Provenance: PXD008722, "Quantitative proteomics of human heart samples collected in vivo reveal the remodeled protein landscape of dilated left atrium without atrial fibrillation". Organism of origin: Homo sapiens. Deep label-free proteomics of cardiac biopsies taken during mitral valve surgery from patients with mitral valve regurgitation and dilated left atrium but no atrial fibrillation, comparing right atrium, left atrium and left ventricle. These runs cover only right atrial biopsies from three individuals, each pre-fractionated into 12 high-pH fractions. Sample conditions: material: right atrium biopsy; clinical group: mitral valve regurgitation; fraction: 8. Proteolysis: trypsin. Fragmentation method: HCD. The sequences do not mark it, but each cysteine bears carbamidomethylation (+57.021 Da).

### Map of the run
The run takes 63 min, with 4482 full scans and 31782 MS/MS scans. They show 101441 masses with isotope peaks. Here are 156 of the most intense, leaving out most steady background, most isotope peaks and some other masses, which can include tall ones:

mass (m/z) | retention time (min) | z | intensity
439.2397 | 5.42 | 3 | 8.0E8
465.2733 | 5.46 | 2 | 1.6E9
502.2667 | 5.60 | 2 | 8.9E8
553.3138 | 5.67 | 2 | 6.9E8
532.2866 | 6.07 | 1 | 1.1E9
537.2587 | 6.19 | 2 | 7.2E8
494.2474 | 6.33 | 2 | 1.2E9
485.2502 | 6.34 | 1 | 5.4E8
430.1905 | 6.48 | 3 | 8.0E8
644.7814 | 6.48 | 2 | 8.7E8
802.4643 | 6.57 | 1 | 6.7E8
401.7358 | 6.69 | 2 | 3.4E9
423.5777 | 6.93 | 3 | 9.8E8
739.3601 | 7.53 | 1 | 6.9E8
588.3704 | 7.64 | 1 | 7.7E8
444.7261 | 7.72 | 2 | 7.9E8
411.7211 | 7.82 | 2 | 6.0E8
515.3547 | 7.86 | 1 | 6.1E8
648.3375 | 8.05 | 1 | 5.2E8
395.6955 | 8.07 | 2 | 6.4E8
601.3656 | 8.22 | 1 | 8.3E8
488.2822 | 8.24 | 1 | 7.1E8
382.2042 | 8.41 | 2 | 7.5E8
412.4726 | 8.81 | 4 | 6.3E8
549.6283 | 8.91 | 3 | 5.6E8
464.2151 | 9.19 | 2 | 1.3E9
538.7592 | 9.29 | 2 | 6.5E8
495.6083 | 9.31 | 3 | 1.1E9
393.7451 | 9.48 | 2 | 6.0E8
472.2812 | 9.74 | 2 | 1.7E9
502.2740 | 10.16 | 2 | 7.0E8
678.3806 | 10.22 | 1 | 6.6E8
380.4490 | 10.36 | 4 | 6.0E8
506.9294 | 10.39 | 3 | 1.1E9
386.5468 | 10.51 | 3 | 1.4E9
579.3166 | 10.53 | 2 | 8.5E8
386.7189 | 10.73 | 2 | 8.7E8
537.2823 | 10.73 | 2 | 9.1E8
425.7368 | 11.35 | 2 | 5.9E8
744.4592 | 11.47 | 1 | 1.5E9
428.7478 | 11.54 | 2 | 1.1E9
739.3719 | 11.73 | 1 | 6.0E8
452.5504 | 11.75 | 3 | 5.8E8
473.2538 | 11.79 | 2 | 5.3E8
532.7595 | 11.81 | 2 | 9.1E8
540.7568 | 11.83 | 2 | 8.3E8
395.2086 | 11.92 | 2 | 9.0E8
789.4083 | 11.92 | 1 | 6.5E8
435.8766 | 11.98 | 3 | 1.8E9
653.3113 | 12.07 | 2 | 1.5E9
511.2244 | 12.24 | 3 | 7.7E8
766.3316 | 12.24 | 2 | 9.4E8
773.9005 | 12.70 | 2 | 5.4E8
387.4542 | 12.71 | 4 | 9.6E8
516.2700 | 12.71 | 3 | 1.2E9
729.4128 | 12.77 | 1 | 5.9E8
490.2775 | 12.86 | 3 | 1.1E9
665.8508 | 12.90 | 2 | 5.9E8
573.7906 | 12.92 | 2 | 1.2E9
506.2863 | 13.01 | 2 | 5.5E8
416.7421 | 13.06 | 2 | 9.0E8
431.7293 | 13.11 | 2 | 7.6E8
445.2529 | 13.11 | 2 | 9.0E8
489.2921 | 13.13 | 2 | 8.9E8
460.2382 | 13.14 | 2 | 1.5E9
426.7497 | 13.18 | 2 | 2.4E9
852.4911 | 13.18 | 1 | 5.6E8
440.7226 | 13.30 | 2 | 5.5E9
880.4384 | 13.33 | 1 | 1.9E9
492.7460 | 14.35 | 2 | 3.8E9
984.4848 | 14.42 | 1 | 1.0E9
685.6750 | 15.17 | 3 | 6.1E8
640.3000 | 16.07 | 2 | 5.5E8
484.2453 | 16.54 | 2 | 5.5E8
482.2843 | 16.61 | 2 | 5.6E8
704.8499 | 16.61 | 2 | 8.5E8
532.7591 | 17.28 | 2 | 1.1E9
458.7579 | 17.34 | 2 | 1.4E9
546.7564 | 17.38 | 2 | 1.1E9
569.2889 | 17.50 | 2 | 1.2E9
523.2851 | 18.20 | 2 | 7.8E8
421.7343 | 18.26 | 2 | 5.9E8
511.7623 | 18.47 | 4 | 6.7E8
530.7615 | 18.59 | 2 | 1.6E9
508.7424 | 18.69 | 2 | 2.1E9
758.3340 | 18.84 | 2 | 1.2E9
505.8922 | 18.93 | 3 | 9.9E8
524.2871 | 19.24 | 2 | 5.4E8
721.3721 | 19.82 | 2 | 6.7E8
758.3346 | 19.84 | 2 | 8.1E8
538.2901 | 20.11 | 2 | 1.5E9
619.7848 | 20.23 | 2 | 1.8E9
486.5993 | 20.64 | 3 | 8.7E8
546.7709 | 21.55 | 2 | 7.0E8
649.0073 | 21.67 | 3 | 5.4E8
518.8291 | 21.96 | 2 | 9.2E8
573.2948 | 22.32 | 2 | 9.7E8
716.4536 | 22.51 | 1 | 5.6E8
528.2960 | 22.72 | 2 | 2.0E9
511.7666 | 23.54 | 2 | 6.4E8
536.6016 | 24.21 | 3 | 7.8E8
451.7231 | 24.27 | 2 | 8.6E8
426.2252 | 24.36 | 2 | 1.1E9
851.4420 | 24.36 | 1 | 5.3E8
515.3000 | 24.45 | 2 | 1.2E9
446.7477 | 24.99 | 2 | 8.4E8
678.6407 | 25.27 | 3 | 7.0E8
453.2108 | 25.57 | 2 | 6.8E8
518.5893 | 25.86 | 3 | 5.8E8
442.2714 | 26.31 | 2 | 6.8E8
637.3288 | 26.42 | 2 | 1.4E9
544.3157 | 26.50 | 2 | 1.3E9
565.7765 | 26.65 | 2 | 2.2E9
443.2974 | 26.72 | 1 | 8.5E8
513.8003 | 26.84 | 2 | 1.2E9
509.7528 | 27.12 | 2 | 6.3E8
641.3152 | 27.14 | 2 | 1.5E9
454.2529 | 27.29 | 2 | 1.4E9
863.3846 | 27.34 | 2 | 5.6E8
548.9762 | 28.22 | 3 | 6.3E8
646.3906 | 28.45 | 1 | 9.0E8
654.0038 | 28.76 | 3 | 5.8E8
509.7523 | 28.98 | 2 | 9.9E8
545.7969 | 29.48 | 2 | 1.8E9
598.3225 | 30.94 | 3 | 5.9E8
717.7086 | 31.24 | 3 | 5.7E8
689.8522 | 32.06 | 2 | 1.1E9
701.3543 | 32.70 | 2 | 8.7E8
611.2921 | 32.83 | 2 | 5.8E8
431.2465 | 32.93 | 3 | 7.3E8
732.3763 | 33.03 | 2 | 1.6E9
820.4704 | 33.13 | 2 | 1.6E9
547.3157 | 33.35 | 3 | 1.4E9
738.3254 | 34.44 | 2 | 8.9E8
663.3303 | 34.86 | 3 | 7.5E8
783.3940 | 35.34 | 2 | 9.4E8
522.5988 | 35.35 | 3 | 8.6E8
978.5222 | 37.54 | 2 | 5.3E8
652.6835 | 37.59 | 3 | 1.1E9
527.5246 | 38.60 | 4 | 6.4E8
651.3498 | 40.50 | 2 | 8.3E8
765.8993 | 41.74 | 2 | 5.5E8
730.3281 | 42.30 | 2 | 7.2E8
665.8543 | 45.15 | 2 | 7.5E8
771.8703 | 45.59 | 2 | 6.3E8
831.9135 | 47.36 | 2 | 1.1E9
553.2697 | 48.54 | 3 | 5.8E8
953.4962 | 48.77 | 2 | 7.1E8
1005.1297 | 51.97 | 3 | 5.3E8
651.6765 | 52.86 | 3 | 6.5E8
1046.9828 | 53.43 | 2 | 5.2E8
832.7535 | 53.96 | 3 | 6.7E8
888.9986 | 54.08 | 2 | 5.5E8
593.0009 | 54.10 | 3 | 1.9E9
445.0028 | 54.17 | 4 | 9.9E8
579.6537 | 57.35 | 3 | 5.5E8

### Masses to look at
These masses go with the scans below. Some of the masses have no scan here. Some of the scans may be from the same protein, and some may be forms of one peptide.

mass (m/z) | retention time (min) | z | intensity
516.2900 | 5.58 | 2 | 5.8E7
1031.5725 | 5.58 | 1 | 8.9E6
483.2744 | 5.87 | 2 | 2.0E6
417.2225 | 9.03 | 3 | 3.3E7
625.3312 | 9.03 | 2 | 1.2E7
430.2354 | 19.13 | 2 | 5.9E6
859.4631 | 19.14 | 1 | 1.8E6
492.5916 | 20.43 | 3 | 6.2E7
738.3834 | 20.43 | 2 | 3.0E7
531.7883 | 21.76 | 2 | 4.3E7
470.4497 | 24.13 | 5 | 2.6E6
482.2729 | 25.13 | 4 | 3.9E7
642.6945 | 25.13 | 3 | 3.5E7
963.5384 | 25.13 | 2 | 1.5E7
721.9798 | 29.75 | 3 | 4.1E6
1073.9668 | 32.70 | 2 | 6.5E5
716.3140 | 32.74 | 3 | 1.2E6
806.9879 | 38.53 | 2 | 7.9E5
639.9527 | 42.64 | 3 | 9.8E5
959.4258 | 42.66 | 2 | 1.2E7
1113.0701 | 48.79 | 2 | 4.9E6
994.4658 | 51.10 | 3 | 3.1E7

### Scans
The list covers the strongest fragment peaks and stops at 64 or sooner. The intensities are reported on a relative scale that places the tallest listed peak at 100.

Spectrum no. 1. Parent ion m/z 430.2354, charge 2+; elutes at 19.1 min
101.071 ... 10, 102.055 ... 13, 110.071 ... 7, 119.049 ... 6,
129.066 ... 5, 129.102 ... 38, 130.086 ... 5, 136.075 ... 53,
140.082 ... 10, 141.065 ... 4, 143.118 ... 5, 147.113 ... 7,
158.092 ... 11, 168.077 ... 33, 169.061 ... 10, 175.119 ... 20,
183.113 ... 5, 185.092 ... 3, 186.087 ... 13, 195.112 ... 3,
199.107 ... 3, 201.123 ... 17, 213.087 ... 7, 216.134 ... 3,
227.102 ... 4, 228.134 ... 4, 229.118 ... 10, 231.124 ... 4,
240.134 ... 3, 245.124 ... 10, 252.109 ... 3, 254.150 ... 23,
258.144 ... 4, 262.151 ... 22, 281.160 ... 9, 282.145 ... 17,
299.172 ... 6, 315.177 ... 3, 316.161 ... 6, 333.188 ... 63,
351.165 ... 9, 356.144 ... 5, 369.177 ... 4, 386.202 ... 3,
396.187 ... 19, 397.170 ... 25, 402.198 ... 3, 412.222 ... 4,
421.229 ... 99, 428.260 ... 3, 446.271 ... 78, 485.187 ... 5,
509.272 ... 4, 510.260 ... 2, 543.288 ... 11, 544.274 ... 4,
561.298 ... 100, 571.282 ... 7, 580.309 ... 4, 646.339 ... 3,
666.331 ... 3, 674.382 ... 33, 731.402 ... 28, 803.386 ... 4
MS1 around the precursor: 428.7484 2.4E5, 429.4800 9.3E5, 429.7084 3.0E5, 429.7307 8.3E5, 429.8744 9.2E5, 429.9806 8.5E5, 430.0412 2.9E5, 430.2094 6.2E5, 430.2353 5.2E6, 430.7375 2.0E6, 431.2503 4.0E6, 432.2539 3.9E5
Ranked matches: {"QGIDLASR": "99%"}
Source protein: Titin (TTN, Q8WZ42)
Peak identities: 101.071 a1, 158.092 a2, 168.077 b2-H2O, 169.061 b2-NH3, 175.119 y1, 186.087 b2, 201.123 ID-CO internal, 229.118 ID internal, 245.124 y2-NH3, 262.151 y2, 281.160 b3-H2O, 282.145 b3-NH3, 299.172 b3, 315.177 y3-H2O, 316.161 y3-NH3, 333.188 y3, 396.187 b4-H2O, 397.170 b4-NH3, 421.229 prec-H2O(2+), 428.260 y4-H2O, 446.271 y4, 509.272 b5-H2O, 510.260 b5-NH3, 543.288 y5-H2O, 544.274 y5-NH3, 561.298 y5, 580.309 b6-H2O, 674.382 y6, 731.402 y7

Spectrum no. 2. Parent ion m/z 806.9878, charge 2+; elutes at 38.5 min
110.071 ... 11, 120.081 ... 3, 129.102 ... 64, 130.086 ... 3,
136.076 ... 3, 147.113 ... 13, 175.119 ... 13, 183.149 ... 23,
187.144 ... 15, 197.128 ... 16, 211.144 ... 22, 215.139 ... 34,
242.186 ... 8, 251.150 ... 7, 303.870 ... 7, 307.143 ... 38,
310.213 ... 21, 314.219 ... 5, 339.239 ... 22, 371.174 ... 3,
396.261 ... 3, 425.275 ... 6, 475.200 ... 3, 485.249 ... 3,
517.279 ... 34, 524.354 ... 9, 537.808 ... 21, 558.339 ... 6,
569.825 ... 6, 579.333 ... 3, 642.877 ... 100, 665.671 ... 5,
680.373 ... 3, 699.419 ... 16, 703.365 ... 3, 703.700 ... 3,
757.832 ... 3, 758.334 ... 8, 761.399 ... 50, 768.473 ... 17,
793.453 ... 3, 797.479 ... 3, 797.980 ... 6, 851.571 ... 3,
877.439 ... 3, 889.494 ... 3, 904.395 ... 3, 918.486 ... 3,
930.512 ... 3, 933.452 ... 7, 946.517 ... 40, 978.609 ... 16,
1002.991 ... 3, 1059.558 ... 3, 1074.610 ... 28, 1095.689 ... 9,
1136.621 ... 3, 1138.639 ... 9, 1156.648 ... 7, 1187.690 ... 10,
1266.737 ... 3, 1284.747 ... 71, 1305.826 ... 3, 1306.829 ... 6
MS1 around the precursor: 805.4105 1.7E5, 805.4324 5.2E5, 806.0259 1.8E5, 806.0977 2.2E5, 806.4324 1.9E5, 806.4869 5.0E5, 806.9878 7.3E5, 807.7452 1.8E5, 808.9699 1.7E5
Ranked matches: {"LTIPIKGKPFPICK as its M+1 isotope": "99%"}
Source protein: Titin (TTN, Q8WZ42)
Peak identities: 120.081 imm. F, 129.102 y1-H2O, 130.086 y1-NH3, 147.113 y1, 183.149 IP-CO internal, 187.144 a2, 197.128 b2-H2O, 211.144 IP internal, 215.139 b2, 242.186 IK internal, 307.143 y2, 310.213 b3-H2O, 314.219 KGK internal, 339.239 PIK internal, 371.174 PIC internal, 396.261 PIKG internal, 425.275 b4, 517.279 y4, 524.354 PIKGK internal, 537.808 y9(2+), 642.877 y11(2+), 699.419 y12(2+), 761.399 y6, 797.479 prec-H2O(2+), 797.980 prec-H2O(2+) M+1, 851.571 b8, 889.494 y7, 946.517 y8, 1074.610 y9, 1095.689 b10, 1187.690 y10, 1284.747 y11, 1305.826 b12, 1306.829 b12 M+1

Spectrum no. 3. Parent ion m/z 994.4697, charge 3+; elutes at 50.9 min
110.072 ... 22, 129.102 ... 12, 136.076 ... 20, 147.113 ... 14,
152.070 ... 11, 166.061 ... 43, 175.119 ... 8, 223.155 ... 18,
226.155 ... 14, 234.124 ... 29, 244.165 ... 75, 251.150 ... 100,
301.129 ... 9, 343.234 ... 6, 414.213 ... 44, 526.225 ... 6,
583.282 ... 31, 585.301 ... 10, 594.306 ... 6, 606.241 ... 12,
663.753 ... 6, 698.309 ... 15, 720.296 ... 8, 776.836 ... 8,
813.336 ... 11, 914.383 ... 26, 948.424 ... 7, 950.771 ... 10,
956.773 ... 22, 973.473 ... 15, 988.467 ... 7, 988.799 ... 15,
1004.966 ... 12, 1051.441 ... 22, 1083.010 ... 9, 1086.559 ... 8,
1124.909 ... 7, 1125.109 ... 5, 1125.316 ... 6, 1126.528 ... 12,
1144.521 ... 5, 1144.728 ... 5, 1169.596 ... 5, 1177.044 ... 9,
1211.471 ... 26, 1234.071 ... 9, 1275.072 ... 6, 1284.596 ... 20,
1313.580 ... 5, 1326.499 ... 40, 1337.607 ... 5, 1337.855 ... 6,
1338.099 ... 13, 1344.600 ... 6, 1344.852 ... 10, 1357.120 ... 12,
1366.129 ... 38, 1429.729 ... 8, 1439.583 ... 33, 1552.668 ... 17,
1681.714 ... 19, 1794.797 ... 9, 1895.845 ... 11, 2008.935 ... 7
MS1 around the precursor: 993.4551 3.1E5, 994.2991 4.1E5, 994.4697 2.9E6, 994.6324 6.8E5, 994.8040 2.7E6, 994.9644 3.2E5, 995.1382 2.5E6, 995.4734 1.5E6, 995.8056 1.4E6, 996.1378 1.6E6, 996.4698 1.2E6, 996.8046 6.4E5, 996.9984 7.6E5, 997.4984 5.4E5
Ranked matches: {"IHYTNTSGVLTLEILDCHTDDSGTYR": "99%"}
Source protein: Titin (TTN, Q8WZ42)
Peak identities: 110.072 imm. H, 136.076 imm. Y, 175.119 y1, 223.155 a2, 251.150 b2, 301.129 HY internal, 414.213 b3, 526.225 y9(2+), 583.282 y5, 585.301 b11-H2O(2+), 594.306 b11(2+), 606.241 y10(2+), 663.753 y11(2+), 698.309 y6, 720.296 y12(2+), 776.836 y13(2+), 813.336 y7, 914.383 y8, 948.424 y16(2+), 956.773 y25(3+), 973.473 b9, 988.467 prec-H2O(3+), 988.799 prec-NH3(3+), 1004.966 y17(2+), 1051.441 y9, 1083.010 y19(2+), 1086.559 b10, 1126.528 y20(2+), 1169.596 b11-H2O, 1177.044 y21(2+), 1211.471 y10, 1234.071 y22(2+), 1284.596 y23(2+), 1326.499 y11, 1357.120 y24-H2O(2+), 1366.129 y24(2+), 1429.729 b13, 1439.583 y12, 1552.668 y13, 1681.714 y14, 1794.797 y15, 1895.845 y16, 2008.935 y17

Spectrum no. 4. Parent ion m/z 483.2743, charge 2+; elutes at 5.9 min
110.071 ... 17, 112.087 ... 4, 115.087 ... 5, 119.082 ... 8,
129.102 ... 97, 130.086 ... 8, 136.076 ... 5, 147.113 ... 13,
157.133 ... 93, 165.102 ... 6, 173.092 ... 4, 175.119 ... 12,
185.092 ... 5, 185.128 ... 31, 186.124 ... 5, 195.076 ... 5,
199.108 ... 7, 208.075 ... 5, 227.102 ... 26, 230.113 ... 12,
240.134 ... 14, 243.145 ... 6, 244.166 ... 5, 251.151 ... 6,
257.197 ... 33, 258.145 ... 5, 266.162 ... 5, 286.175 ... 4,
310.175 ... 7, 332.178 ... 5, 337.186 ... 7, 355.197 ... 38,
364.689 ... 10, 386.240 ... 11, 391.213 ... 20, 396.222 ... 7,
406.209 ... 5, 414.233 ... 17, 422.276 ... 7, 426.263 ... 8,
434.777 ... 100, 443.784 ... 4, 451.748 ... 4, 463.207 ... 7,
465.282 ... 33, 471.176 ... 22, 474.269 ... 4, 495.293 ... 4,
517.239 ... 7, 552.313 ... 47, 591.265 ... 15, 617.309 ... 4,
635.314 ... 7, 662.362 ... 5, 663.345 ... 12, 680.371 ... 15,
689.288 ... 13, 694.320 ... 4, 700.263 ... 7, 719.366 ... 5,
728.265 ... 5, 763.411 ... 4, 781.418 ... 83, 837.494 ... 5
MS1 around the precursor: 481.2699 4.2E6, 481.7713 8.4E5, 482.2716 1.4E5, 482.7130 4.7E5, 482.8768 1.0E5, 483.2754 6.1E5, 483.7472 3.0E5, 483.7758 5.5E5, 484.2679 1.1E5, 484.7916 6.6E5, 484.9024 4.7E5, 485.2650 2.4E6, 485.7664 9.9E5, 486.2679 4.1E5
Ranked matches: {"AITQGGKYK": "99%"}
Source protein: Titin (TTN, Q8WZ42)
Peak identities: 129.102 y1-H2O, 130.086 y1-NH3, 136.076 imm. Y, 147.113 y1, 157.133 a2, 185.128 b2, 243.145 GGK internal, 286.175 b3, 310.175 y2, 332.178 y6-NH3(2+), 386.240 a4, 391.213 y7(2+), 396.222 b4-H2O, 406.209 GGKY internal, 414.233 b4, 474.269 prec-H2O(2+), 495.293 y4, 552.313 y5, 663.345 y6-NH3, 680.371 y6, 763.411 y7-H2O, 781.418 y7

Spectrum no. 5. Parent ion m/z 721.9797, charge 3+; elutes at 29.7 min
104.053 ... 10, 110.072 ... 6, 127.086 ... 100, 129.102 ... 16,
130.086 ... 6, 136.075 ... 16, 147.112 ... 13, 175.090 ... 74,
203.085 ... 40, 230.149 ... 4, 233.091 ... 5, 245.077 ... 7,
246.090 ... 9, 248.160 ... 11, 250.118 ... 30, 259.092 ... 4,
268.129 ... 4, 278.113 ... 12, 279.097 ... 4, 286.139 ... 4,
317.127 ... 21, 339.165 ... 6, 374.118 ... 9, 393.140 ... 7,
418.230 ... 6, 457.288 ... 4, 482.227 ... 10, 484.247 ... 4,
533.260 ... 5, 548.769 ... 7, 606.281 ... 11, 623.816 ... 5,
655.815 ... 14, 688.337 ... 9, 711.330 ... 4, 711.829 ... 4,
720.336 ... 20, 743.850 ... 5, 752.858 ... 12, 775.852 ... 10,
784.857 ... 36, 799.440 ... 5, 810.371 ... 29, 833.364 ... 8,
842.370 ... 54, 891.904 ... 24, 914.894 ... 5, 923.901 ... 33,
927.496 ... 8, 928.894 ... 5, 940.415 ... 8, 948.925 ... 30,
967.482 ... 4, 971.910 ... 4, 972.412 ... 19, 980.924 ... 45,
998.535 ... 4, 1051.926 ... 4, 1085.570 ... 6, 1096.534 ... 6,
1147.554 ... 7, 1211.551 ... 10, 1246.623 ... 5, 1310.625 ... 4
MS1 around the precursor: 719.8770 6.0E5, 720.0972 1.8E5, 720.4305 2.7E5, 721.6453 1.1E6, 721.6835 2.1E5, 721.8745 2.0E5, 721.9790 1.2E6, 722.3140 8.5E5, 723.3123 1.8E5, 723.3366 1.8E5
Ranked matches: {"AMNYDEEVDETREVSM[Oxidation]TK as its M+1 isotope": "99%"}
Source protein: Titin (TTN, Q8WZ42)
Peak identities: 104.053 imm. M, 129.102 y1-H2O, 130.086 y1-NH3, 136.075 imm. Y, 147.112 y1, 175.090 a2, 203.085 b2, 230.149 y2-H2O, 245.077 DE internal, 246.090 MN internal, 248.160 y2, 250.118 NY-CO internal, 259.092 EE internal, 278.113 NY internal, 279.097 YD internal, 317.127 b3, 374.118 DEE internal, 393.140 NYD internal, 418.230 y4-CH4SO, 482.227 y4, 484.247 y8(2+), 548.769 y9(2+), 606.281 y10(2+), 623.816 y11-CH4SO(2+), 655.815 y11(2+), 688.337 y12-CH4SO(2+), 711.330 y12-H2O(2+), 711.829 y12-NH3(2+), 720.336 y12(2+), 752.858 y13-CH4SO(2+), 775.852 y13-H2O(2+), 784.857 y13(2+), 810.371 y14-CH4SO(2+), 833.364 y14-H2O(2+), 842.370 y14(2+), 891.904 y15-CH4SO(2+), 914.894 y15-H2O(2+), 923.901 y15(2+), 948.925 y16-CH4SO(2+), 967.482 y8, 971.910 y16-H2O(2+), 972.412 y16-NH3(2+), 980.924 y16(2+), 1096.534 y9, 1147.554 y10-CH4SO, 1211.551 y10, 1246.623 y11-CH4SO, 1310.625 y11

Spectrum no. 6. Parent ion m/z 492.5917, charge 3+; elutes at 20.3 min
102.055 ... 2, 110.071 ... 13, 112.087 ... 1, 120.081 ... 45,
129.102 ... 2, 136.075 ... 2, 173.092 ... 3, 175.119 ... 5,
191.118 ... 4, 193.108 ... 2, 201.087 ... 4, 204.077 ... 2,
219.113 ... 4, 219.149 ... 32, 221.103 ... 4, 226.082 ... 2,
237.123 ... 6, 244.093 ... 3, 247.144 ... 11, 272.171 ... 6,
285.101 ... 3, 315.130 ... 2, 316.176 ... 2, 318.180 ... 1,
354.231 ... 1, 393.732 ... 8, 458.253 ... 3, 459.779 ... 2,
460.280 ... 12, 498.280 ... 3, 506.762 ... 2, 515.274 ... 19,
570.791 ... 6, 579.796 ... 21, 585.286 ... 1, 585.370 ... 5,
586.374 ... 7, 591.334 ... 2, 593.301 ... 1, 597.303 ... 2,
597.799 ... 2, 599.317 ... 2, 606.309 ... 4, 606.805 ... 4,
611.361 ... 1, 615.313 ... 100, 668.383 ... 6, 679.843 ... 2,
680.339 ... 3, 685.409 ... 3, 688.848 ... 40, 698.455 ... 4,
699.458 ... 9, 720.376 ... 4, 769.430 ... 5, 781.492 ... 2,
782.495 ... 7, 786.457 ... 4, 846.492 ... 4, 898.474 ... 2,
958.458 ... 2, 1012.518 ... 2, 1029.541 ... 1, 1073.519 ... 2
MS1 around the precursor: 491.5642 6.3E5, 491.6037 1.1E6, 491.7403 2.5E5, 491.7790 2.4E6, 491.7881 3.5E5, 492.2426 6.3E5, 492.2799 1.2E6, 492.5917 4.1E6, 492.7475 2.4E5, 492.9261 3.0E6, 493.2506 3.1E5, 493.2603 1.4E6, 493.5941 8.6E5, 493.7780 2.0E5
Ranked matches: {"VFAENETGLSRPR": "99%"}
Source protein: Titin (TTN, Q8WZ42)
Peak identities: 102.055 imm. E, 112.087 imm. R-NH3, 120.081 imm. F, 173.092 AE-CO internal, 175.119 y1, 191.118 FA-CO internal, 201.087 AE internal, 219.113 FA internal, 219.149 a2, 226.082 EN-H2O internal, 244.093 EN internal, 247.144 b2, 272.171 y2, 315.130 AEN internal, 318.180 b3, 393.732 y7(2+), 458.253 y8(2+), 498.280 y4-NH3, 506.762 y9-NH3(2+), 515.274 y9(2+), 570.791 y10-H2O(2+), 579.796 y10(2+), 606.309 y11-H2O(2+), 606.805 y11-NH3(2+), 611.361 y5-NH3, 615.313 y11(2+), 668.383 y6-NH3, 679.843 y12-H2O(2+), 680.339 y12-NH3(2+), 685.409 y6, 688.848 y12(2+), 769.430 y7-NH3, 786.457 y7, 898.474 y8-NH3, 1012.518 y9-NH3, 1029.541 y9

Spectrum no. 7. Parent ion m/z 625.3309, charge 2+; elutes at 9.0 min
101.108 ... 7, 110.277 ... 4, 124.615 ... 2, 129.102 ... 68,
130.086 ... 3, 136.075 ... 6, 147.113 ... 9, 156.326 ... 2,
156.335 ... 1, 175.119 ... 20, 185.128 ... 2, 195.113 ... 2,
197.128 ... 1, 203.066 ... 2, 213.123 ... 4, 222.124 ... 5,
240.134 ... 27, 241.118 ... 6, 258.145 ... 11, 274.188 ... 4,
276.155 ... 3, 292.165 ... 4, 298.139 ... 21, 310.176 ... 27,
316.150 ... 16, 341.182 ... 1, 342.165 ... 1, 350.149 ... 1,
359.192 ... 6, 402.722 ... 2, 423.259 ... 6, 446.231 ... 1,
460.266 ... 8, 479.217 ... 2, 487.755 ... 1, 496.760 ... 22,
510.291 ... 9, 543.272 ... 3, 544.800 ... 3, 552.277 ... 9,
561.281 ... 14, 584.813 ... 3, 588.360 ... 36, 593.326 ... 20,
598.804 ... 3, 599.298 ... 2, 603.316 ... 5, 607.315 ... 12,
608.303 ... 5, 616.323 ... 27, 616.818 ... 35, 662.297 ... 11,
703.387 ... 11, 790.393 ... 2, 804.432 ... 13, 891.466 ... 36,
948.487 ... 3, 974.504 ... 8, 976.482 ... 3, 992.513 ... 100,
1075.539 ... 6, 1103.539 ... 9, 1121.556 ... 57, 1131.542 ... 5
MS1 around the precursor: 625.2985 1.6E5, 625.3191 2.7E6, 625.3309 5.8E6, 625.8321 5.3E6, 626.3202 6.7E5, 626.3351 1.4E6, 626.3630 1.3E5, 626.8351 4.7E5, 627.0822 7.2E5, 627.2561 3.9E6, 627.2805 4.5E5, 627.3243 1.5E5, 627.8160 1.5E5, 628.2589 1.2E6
Ranked matches: {"KETSTDKWVR": "99%"}
Source protein: Titin (TTN, Q8WZ42)
Peak identities: 101.108 a1, 175.119 y1, 240.134 b2-H2O, 241.118 b2-NH3, 258.145 b2, 274.188 y2, 341.182 b3-H2O, 342.165 b3-NH3, 359.192 b3, 402.722 y6(2+), 460.266 y3, 487.755 y8-H2O(2+), 496.760 y8(2+), 552.277 y9-H2O(2+), 561.281 y9(2+), 588.360 y4, 616.323 prec-H2O(2+), 616.818 prec-NH3(2+), 662.297 b6, 703.387 y5, 790.393 b7, 804.432 y6, 891.466 y7, 974.504 y8-H2O, 992.513 y8, 1075.539 b9, 1103.539 y9-H2O, 1121.556 y9

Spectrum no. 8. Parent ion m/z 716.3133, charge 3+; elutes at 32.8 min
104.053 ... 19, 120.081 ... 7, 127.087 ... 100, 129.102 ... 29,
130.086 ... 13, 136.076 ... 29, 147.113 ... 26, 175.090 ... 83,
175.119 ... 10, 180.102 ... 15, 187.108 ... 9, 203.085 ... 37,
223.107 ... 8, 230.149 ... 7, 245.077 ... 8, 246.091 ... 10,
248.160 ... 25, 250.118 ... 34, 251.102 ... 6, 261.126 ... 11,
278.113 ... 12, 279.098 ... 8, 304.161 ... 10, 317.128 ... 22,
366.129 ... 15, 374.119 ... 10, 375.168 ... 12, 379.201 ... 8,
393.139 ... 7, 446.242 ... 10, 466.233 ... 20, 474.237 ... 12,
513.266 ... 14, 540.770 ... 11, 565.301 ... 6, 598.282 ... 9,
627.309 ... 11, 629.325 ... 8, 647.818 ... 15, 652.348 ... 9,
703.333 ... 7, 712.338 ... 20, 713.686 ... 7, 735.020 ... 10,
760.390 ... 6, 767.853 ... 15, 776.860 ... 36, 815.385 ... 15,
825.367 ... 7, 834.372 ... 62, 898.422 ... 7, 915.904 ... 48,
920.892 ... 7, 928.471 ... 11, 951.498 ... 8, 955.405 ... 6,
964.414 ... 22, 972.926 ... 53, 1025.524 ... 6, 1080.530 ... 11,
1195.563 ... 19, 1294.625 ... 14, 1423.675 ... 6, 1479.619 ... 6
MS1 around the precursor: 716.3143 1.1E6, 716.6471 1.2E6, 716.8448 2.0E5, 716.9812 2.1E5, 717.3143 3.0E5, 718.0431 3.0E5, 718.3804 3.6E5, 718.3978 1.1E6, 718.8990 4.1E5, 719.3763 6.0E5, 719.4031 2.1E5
Ranked matches: {"AMNYDEEVDETREVSMTK": "99%"}
Source protein: Titin (TTN, Q8WZ42)
Peak identities: 104.053 imm. M, 129.102 y1-H2O, 130.086 y1-NH3, 136.076 imm. Y, 147.113 y1, 175.090 a2, 187.108 VS internal, 203.085 b2, 230.149 y2-H2O, 245.077 DE internal, 246.091 MN internal, 248.160 y2, 250.118 NY-CO internal, 251.102 YD-CO internal, 278.113 NY internal, 279.098 YD internal, 317.128 b3, 374.119 DEE internal, 379.201 y3, 393.139 NYD internal, 466.233 y4, 540.770 y9(2+), 565.301 y5, 598.282 y10(2+), 647.818 y11(2+), 703.333 y12-H2O(2+), 712.338 y12(2+), 767.853 y13-H2O(2+), 776.860 y13(2+), 825.367 y14-H2O(2+), 834.372 y14(2+), 915.904 y15(2+), 951.498 y8, 964.414 y16-NH3(2+), 972.926 y16(2+), 1080.530 y9, 1195.563 y10, 1294.625 y11, 1423.675 y12

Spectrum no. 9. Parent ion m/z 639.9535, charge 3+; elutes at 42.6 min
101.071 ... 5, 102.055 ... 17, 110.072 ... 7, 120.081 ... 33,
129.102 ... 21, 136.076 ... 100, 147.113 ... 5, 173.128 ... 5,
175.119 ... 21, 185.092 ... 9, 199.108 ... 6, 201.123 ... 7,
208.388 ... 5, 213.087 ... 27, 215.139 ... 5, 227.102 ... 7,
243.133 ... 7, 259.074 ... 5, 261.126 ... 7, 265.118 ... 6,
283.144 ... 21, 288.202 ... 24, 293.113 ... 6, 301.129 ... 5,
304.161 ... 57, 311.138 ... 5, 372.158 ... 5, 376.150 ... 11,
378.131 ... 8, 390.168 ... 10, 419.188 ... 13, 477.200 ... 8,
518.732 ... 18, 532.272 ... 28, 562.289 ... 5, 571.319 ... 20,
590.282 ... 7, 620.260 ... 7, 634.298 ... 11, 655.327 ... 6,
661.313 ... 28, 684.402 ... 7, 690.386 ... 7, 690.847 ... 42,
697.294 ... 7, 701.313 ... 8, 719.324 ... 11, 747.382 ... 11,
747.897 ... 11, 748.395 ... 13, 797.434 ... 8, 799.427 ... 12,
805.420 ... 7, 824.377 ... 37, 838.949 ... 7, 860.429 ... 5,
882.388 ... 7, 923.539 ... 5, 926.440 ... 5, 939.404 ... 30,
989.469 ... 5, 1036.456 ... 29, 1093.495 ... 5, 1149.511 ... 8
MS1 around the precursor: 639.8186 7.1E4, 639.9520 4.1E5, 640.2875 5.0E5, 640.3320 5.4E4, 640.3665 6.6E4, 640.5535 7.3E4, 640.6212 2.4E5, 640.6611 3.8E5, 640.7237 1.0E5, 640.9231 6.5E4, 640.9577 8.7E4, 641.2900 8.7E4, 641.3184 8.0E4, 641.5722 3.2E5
Ranked matches: {"VTEM[Oxidation]LEYPDYELDER": "99%"}
Source protein: Titin (TTN, Q8WZ42)
Peak identities: 102.055 imm. E, 136.076 imm. Y, 173.128 a2, 175.119 y1, 185.092 PD-CO internal, 201.123 b2, 213.087 PD internal, 215.139 LE-CO internal, 243.133 LE internal, 261.126 M[Oxidation]L internal, 265.118 EY-CO internal, 293.113 EY internal, 304.161 y2, 372.158 EM[Oxidation]L-H2O internal, 376.150 YPD internal, 378.131 TEM[Oxidation] internal, 390.168 EM[Oxidation]L internal, 419.188 y3, 477.200 b4, 518.732 y8(2+), 532.272 y4, 562.289 a5, 590.282 b5, 655.327 b6-CH4SO, 661.313 y5, 701.313 b6-H2O, 719.324 b6, 824.377 y6, 882.388 b7, 939.404 y7, 1036.456 y8

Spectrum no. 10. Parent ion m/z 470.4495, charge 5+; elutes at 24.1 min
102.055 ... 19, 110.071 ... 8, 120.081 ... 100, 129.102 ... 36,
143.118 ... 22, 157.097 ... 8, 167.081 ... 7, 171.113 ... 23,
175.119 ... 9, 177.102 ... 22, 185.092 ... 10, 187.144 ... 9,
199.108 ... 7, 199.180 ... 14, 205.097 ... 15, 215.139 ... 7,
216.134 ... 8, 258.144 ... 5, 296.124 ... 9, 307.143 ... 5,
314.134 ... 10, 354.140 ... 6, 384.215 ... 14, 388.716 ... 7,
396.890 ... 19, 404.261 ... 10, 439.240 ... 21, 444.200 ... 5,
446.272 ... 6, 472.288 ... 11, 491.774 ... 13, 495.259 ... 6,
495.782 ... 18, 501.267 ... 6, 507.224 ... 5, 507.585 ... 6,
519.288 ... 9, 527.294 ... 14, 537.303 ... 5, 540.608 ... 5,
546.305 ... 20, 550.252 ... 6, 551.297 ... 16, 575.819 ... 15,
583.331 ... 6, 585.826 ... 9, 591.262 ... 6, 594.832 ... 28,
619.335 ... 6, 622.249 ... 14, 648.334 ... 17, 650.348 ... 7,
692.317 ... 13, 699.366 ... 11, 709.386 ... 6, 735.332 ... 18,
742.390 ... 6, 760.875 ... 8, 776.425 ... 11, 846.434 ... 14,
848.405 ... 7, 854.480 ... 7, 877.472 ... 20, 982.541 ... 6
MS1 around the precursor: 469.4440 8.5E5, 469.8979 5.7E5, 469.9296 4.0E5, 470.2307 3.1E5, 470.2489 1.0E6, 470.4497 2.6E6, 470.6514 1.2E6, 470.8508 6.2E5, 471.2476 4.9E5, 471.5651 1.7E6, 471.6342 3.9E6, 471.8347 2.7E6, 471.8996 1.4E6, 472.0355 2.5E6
Ranked matches: {"FGLSKPSEPSEPTITKEDKTR as its M+1 isotope": "99%"}
Source protein: Titin (TTN, Q8WZ42)
Peak identities: 102.055 imm. E, 120.081 imm. F, 143.118 GL-CO internal, 157.097 PS-CO internal, 167.081 PS-H2O internal, 171.113 GL internal, 175.119 y1, 177.102 a2, 185.092 PS internal, 187.144 TI-CO internal, 199.108 PT internal, 205.097 b2, 215.139 TI internal, 216.134 SK internal, 258.144 KE internal, 296.124 PSE-H2O internal, 314.134 PSE internal, 388.716 y6(2+), 396.890 y10(3+), 404.261 y3, 439.240 y7(2+), 495.782 y8(2+), 501.267 y13(3+), 519.288 y4, 537.303 y9-H2O(2+), 546.305 y9(2+), 585.826 y10-H2O(2+), 594.832 y10(2+), 648.334 y5, 650.348 y11-H2O(2+), 742.390 y13-H2O(2+), 776.425 y6, 846.434 b8, 877.472 y7

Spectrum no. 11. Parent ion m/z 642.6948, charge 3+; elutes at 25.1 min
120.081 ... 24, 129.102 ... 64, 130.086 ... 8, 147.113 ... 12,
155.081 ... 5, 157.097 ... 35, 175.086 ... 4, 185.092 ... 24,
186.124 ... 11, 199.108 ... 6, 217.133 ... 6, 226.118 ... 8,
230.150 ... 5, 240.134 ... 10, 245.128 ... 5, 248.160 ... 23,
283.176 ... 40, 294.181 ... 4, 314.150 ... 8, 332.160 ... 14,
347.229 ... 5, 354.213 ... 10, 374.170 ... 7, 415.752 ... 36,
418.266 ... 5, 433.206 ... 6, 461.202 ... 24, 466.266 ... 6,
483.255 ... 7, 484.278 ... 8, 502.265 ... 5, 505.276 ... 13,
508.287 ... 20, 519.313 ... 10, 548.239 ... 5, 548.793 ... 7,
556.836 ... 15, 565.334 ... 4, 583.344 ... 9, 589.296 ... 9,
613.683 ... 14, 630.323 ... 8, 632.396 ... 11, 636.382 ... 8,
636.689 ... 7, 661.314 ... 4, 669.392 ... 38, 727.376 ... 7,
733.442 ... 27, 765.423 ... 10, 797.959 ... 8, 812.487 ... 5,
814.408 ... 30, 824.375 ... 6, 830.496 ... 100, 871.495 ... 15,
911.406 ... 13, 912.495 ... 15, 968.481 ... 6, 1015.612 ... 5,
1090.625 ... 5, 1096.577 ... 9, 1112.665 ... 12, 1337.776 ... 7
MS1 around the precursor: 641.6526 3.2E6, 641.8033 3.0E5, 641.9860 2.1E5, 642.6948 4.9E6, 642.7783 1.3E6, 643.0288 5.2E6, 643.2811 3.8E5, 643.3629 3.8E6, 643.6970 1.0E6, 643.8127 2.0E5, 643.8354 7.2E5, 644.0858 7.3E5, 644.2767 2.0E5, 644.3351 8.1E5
Ranked matches: {"SPFEKPGAPGKPTITAVTK": "99%"}
Source protein: Titin (TTN, Q8WZ42)
Peak identities: 120.081 imm. F, 129.102 y1-H2O, 130.086 y1-NH3, 147.113 y1, 155.081 PG internal, 157.097 a2, 185.092 b2, 186.124 GK internal, 199.108 PT internal, 217.133 PF-CO internal, 226.118 PGA internal, 230.150 y2-H2O, 245.128 PF internal, 248.160 y2, 283.176 KPG internal, 314.150 b3-H2O, 332.160 b3, 347.229 y3, 354.213 KPGA internal, 374.170 PFE internal, 415.752 y8(2+), 418.266 y4, 433.206 a4, 461.202 b4, 484.278 PTITA internal, 502.265 PFEK internal, 508.287 PGAPGK internal, 519.313 y5, 548.793 b11(2+), 556.836 y11(2+), 583.344 y12-H2O(2+), 589.296 b5, 613.683 y18(3+), 632.396 y6, 636.689 prec-H2O(3+), 669.392 y14(2+), 733.442 y7, 797.959 y16(2+), 812.487 y8-H2O, 814.408 b8, 830.496 y8, 871.495 y17(2+), 968.481 b10, 1015.612 y10, 1096.577 b11, 1112.665 y11, 1337.776 y14

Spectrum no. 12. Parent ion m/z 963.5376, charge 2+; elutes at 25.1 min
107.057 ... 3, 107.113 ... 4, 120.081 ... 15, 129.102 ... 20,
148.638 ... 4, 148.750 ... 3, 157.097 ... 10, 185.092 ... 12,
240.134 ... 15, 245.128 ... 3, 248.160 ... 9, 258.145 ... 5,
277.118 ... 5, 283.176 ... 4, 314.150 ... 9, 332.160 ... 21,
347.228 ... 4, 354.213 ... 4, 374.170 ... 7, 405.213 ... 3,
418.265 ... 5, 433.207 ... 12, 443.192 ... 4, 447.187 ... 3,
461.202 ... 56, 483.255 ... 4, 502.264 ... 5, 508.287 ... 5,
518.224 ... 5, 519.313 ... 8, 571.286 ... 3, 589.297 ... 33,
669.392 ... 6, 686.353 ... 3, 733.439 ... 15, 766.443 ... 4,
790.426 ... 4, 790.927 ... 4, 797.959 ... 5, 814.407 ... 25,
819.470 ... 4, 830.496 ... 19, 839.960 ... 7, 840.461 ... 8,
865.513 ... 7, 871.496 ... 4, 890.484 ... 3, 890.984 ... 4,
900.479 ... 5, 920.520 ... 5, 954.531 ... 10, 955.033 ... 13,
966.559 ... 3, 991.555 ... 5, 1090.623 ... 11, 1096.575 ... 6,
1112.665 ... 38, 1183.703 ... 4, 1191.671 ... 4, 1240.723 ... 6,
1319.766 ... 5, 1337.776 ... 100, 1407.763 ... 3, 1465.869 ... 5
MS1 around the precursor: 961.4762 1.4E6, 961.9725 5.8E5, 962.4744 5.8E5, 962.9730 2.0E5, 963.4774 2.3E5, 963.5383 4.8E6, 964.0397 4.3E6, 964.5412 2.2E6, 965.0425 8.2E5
The same neutral mass as scan 11, at another charge and at about the same time. The peaks in common include that scan's y5, y7, y8, y11, y14, y14(2+), y16(2+) and y17(2+).
Ranked matches: {"SPFEKPGAPGKPTITAVTK": "99%"}
Source protein: Titin (TTN, Q8WZ42)
Peak identities: 120.081 imm. F, 129.102 y1-H2O, 157.097 a2, 185.092 b2, 240.134 EK-H2O internal, 245.128 PF internal, 248.160 y2, 258.145 EK internal, 277.118 FE internal, 283.176 KPG internal, 314.150 b3-H2O, 332.160 b3, 347.228 y3, 354.213 KPGA internal, 374.170 PFE internal, 405.213 FEK internal, 418.265 y4, 433.207 a4, 443.192 b4-H2O, 461.202 b4, 502.264 PFEK internal, 508.287 PGAPGK internal, 519.313 y5, 571.286 b5-H2O, 589.297 b5, 669.392 y14(2+), 686.353 b6, 733.439 y7, 790.426 b16(2+), 790.927 b16(2+) M+1, 797.959 y16(2+), 814.407 b8, 830.496 y8, 839.960 b17(2+), 840.461 b17(2+) M+1, 871.496 y17(2+), 890.484 b18(2+), 890.984 b18(2+) M+1, 954.531 prec-H2O(2+), 955.033 prec-H2O(2+) M+1, 1096.575 b11, 1112.665 y11, 1183.703 y12, 1240.723 y13, 1319.766 y14-H2O, 1337.776 y14, 1407.763 b14, 1465.869 y15

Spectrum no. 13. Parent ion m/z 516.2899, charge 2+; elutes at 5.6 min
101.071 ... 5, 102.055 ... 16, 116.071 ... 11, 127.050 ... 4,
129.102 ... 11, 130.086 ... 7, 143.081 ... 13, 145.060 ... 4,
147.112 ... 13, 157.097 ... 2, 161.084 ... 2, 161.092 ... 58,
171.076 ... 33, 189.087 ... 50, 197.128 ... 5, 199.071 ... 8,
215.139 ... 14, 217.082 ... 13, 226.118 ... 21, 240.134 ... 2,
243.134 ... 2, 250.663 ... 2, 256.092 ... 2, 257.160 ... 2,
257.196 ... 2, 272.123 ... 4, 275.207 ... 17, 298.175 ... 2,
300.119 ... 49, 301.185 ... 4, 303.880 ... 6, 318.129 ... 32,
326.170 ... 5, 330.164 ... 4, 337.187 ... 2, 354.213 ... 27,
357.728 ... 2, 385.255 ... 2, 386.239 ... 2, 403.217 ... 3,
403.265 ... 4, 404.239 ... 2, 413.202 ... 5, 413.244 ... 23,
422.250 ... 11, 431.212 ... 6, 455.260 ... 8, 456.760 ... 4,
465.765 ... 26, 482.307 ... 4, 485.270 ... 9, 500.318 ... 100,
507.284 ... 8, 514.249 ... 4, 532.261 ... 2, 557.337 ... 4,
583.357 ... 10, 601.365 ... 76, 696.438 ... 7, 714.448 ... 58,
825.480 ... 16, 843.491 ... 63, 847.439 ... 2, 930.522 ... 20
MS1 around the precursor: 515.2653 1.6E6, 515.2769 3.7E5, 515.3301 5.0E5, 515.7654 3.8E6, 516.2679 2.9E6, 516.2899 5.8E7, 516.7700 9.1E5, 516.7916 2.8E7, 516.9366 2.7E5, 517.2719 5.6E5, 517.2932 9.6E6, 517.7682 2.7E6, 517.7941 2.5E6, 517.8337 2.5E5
Ranked matches: {"TSEITPQKK": "99%"}
Source protein: Titin (TTN, Q8WZ42)
Peak identities: 101.071 imm. Q, 102.055 imm. E, 129.102 y1-H2O, 130.086 y1-NH3, 147.112 y1, 161.092 a2, 171.076 b2-H2O, 189.087 b2, 197.128 IT-H2O internal, 199.071 SE-H2O internal, 215.139 IT internal, 217.082 SE internal, 226.118 PQ internal, 243.134 EI internal, 250.663 y4(2+), 257.160 QK internal, 257.196 y2-H2O, 275.207 y2, 300.119 b3-H2O, 301.185 y5(2+), 318.129 b3, 330.164 SEI internal, 354.213 PQK internal, 357.728 y6(2+), 385.255 y3-H2O, 386.239 y3-NH3, 403.217 a4, 403.265 y3, 413.202 b4-H2O, 413.244 y7-H2O(2+), 422.250 y7(2+), 431.212 b4, 455.260 TPQK internal, 456.760 y8-H2O(2+), 465.765 y8(2+), 482.307 y4-H2O, 500.318 y4, 507.284 prec-H2O(2+), 514.249 b5-H2O, 532.261 b5, 583.357 y5-H2O, 601.365 y5, 696.438 y6-H2O, 714.448 y6, 825.480 y7-H2O, 843.491 y7, 930.522 y8

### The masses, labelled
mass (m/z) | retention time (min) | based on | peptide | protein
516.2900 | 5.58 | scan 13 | TSEITPQKK | TTN
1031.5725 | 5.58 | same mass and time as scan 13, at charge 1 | TSEITPQKK | TTN
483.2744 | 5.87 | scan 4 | AITQGGKYK | TTN
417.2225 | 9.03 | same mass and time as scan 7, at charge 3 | KETSTDKWVR | TTN
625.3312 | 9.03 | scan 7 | KETSTDKWVR | TTN
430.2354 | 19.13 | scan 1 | QGIDLASR | TTN
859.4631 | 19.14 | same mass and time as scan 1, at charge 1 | QGIDLASR | TTN
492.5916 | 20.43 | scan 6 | VFAENETGLSRPR | TTN
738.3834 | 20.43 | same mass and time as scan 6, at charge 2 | VFAENETGLSRPR | TTN
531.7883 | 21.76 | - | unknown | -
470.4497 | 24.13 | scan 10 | FGLSKPSEPSEPTITKEDKTR as its M+1 isotope | TTN
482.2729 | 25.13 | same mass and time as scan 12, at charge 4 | SPFEKPGAPGKPTITAVTK | TTN
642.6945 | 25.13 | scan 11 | SPFEKPGAPGKPTITAVTK | TTN
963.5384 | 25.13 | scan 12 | SPFEKPGAPGKPTITAVTK | TTN
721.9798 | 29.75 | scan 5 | AMNYDEEVDETREVSM[Oxidation]TK as its M+1 isotope | TTN
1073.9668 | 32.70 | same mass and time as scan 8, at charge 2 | AMNYDEEVDETREVSMTK | TTN
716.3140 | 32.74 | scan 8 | AMNYDEEVDETREVSMTK | TTN
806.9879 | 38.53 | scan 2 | LTIPIKGKPFPICK as its M+1 isotope | TTN
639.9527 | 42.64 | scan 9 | VTEM[Oxidation]LEYPDYELDER | TTN
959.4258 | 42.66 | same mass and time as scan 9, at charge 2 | VTEM[Oxidation]LEYPDYELDER | TTN
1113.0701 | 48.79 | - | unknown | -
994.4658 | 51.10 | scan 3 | IHYTNTSGVLTLEILDCHTDDSGTYR | TTN

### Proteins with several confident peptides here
- Scans 1, 2, 3, 4, 5, 6, 7, 8, 9, 10, 11, 12 and 13: 11 peptides of Titin (TTN, Q8WZ42). These scans cover residues 30410-30417, 31054-31068, 31083-31096, 31296-31305, 31432-31444, 31747-31765, 32127-32165, 33347-33372, 33818-33826 and 33884-33892 of its 34350 residues.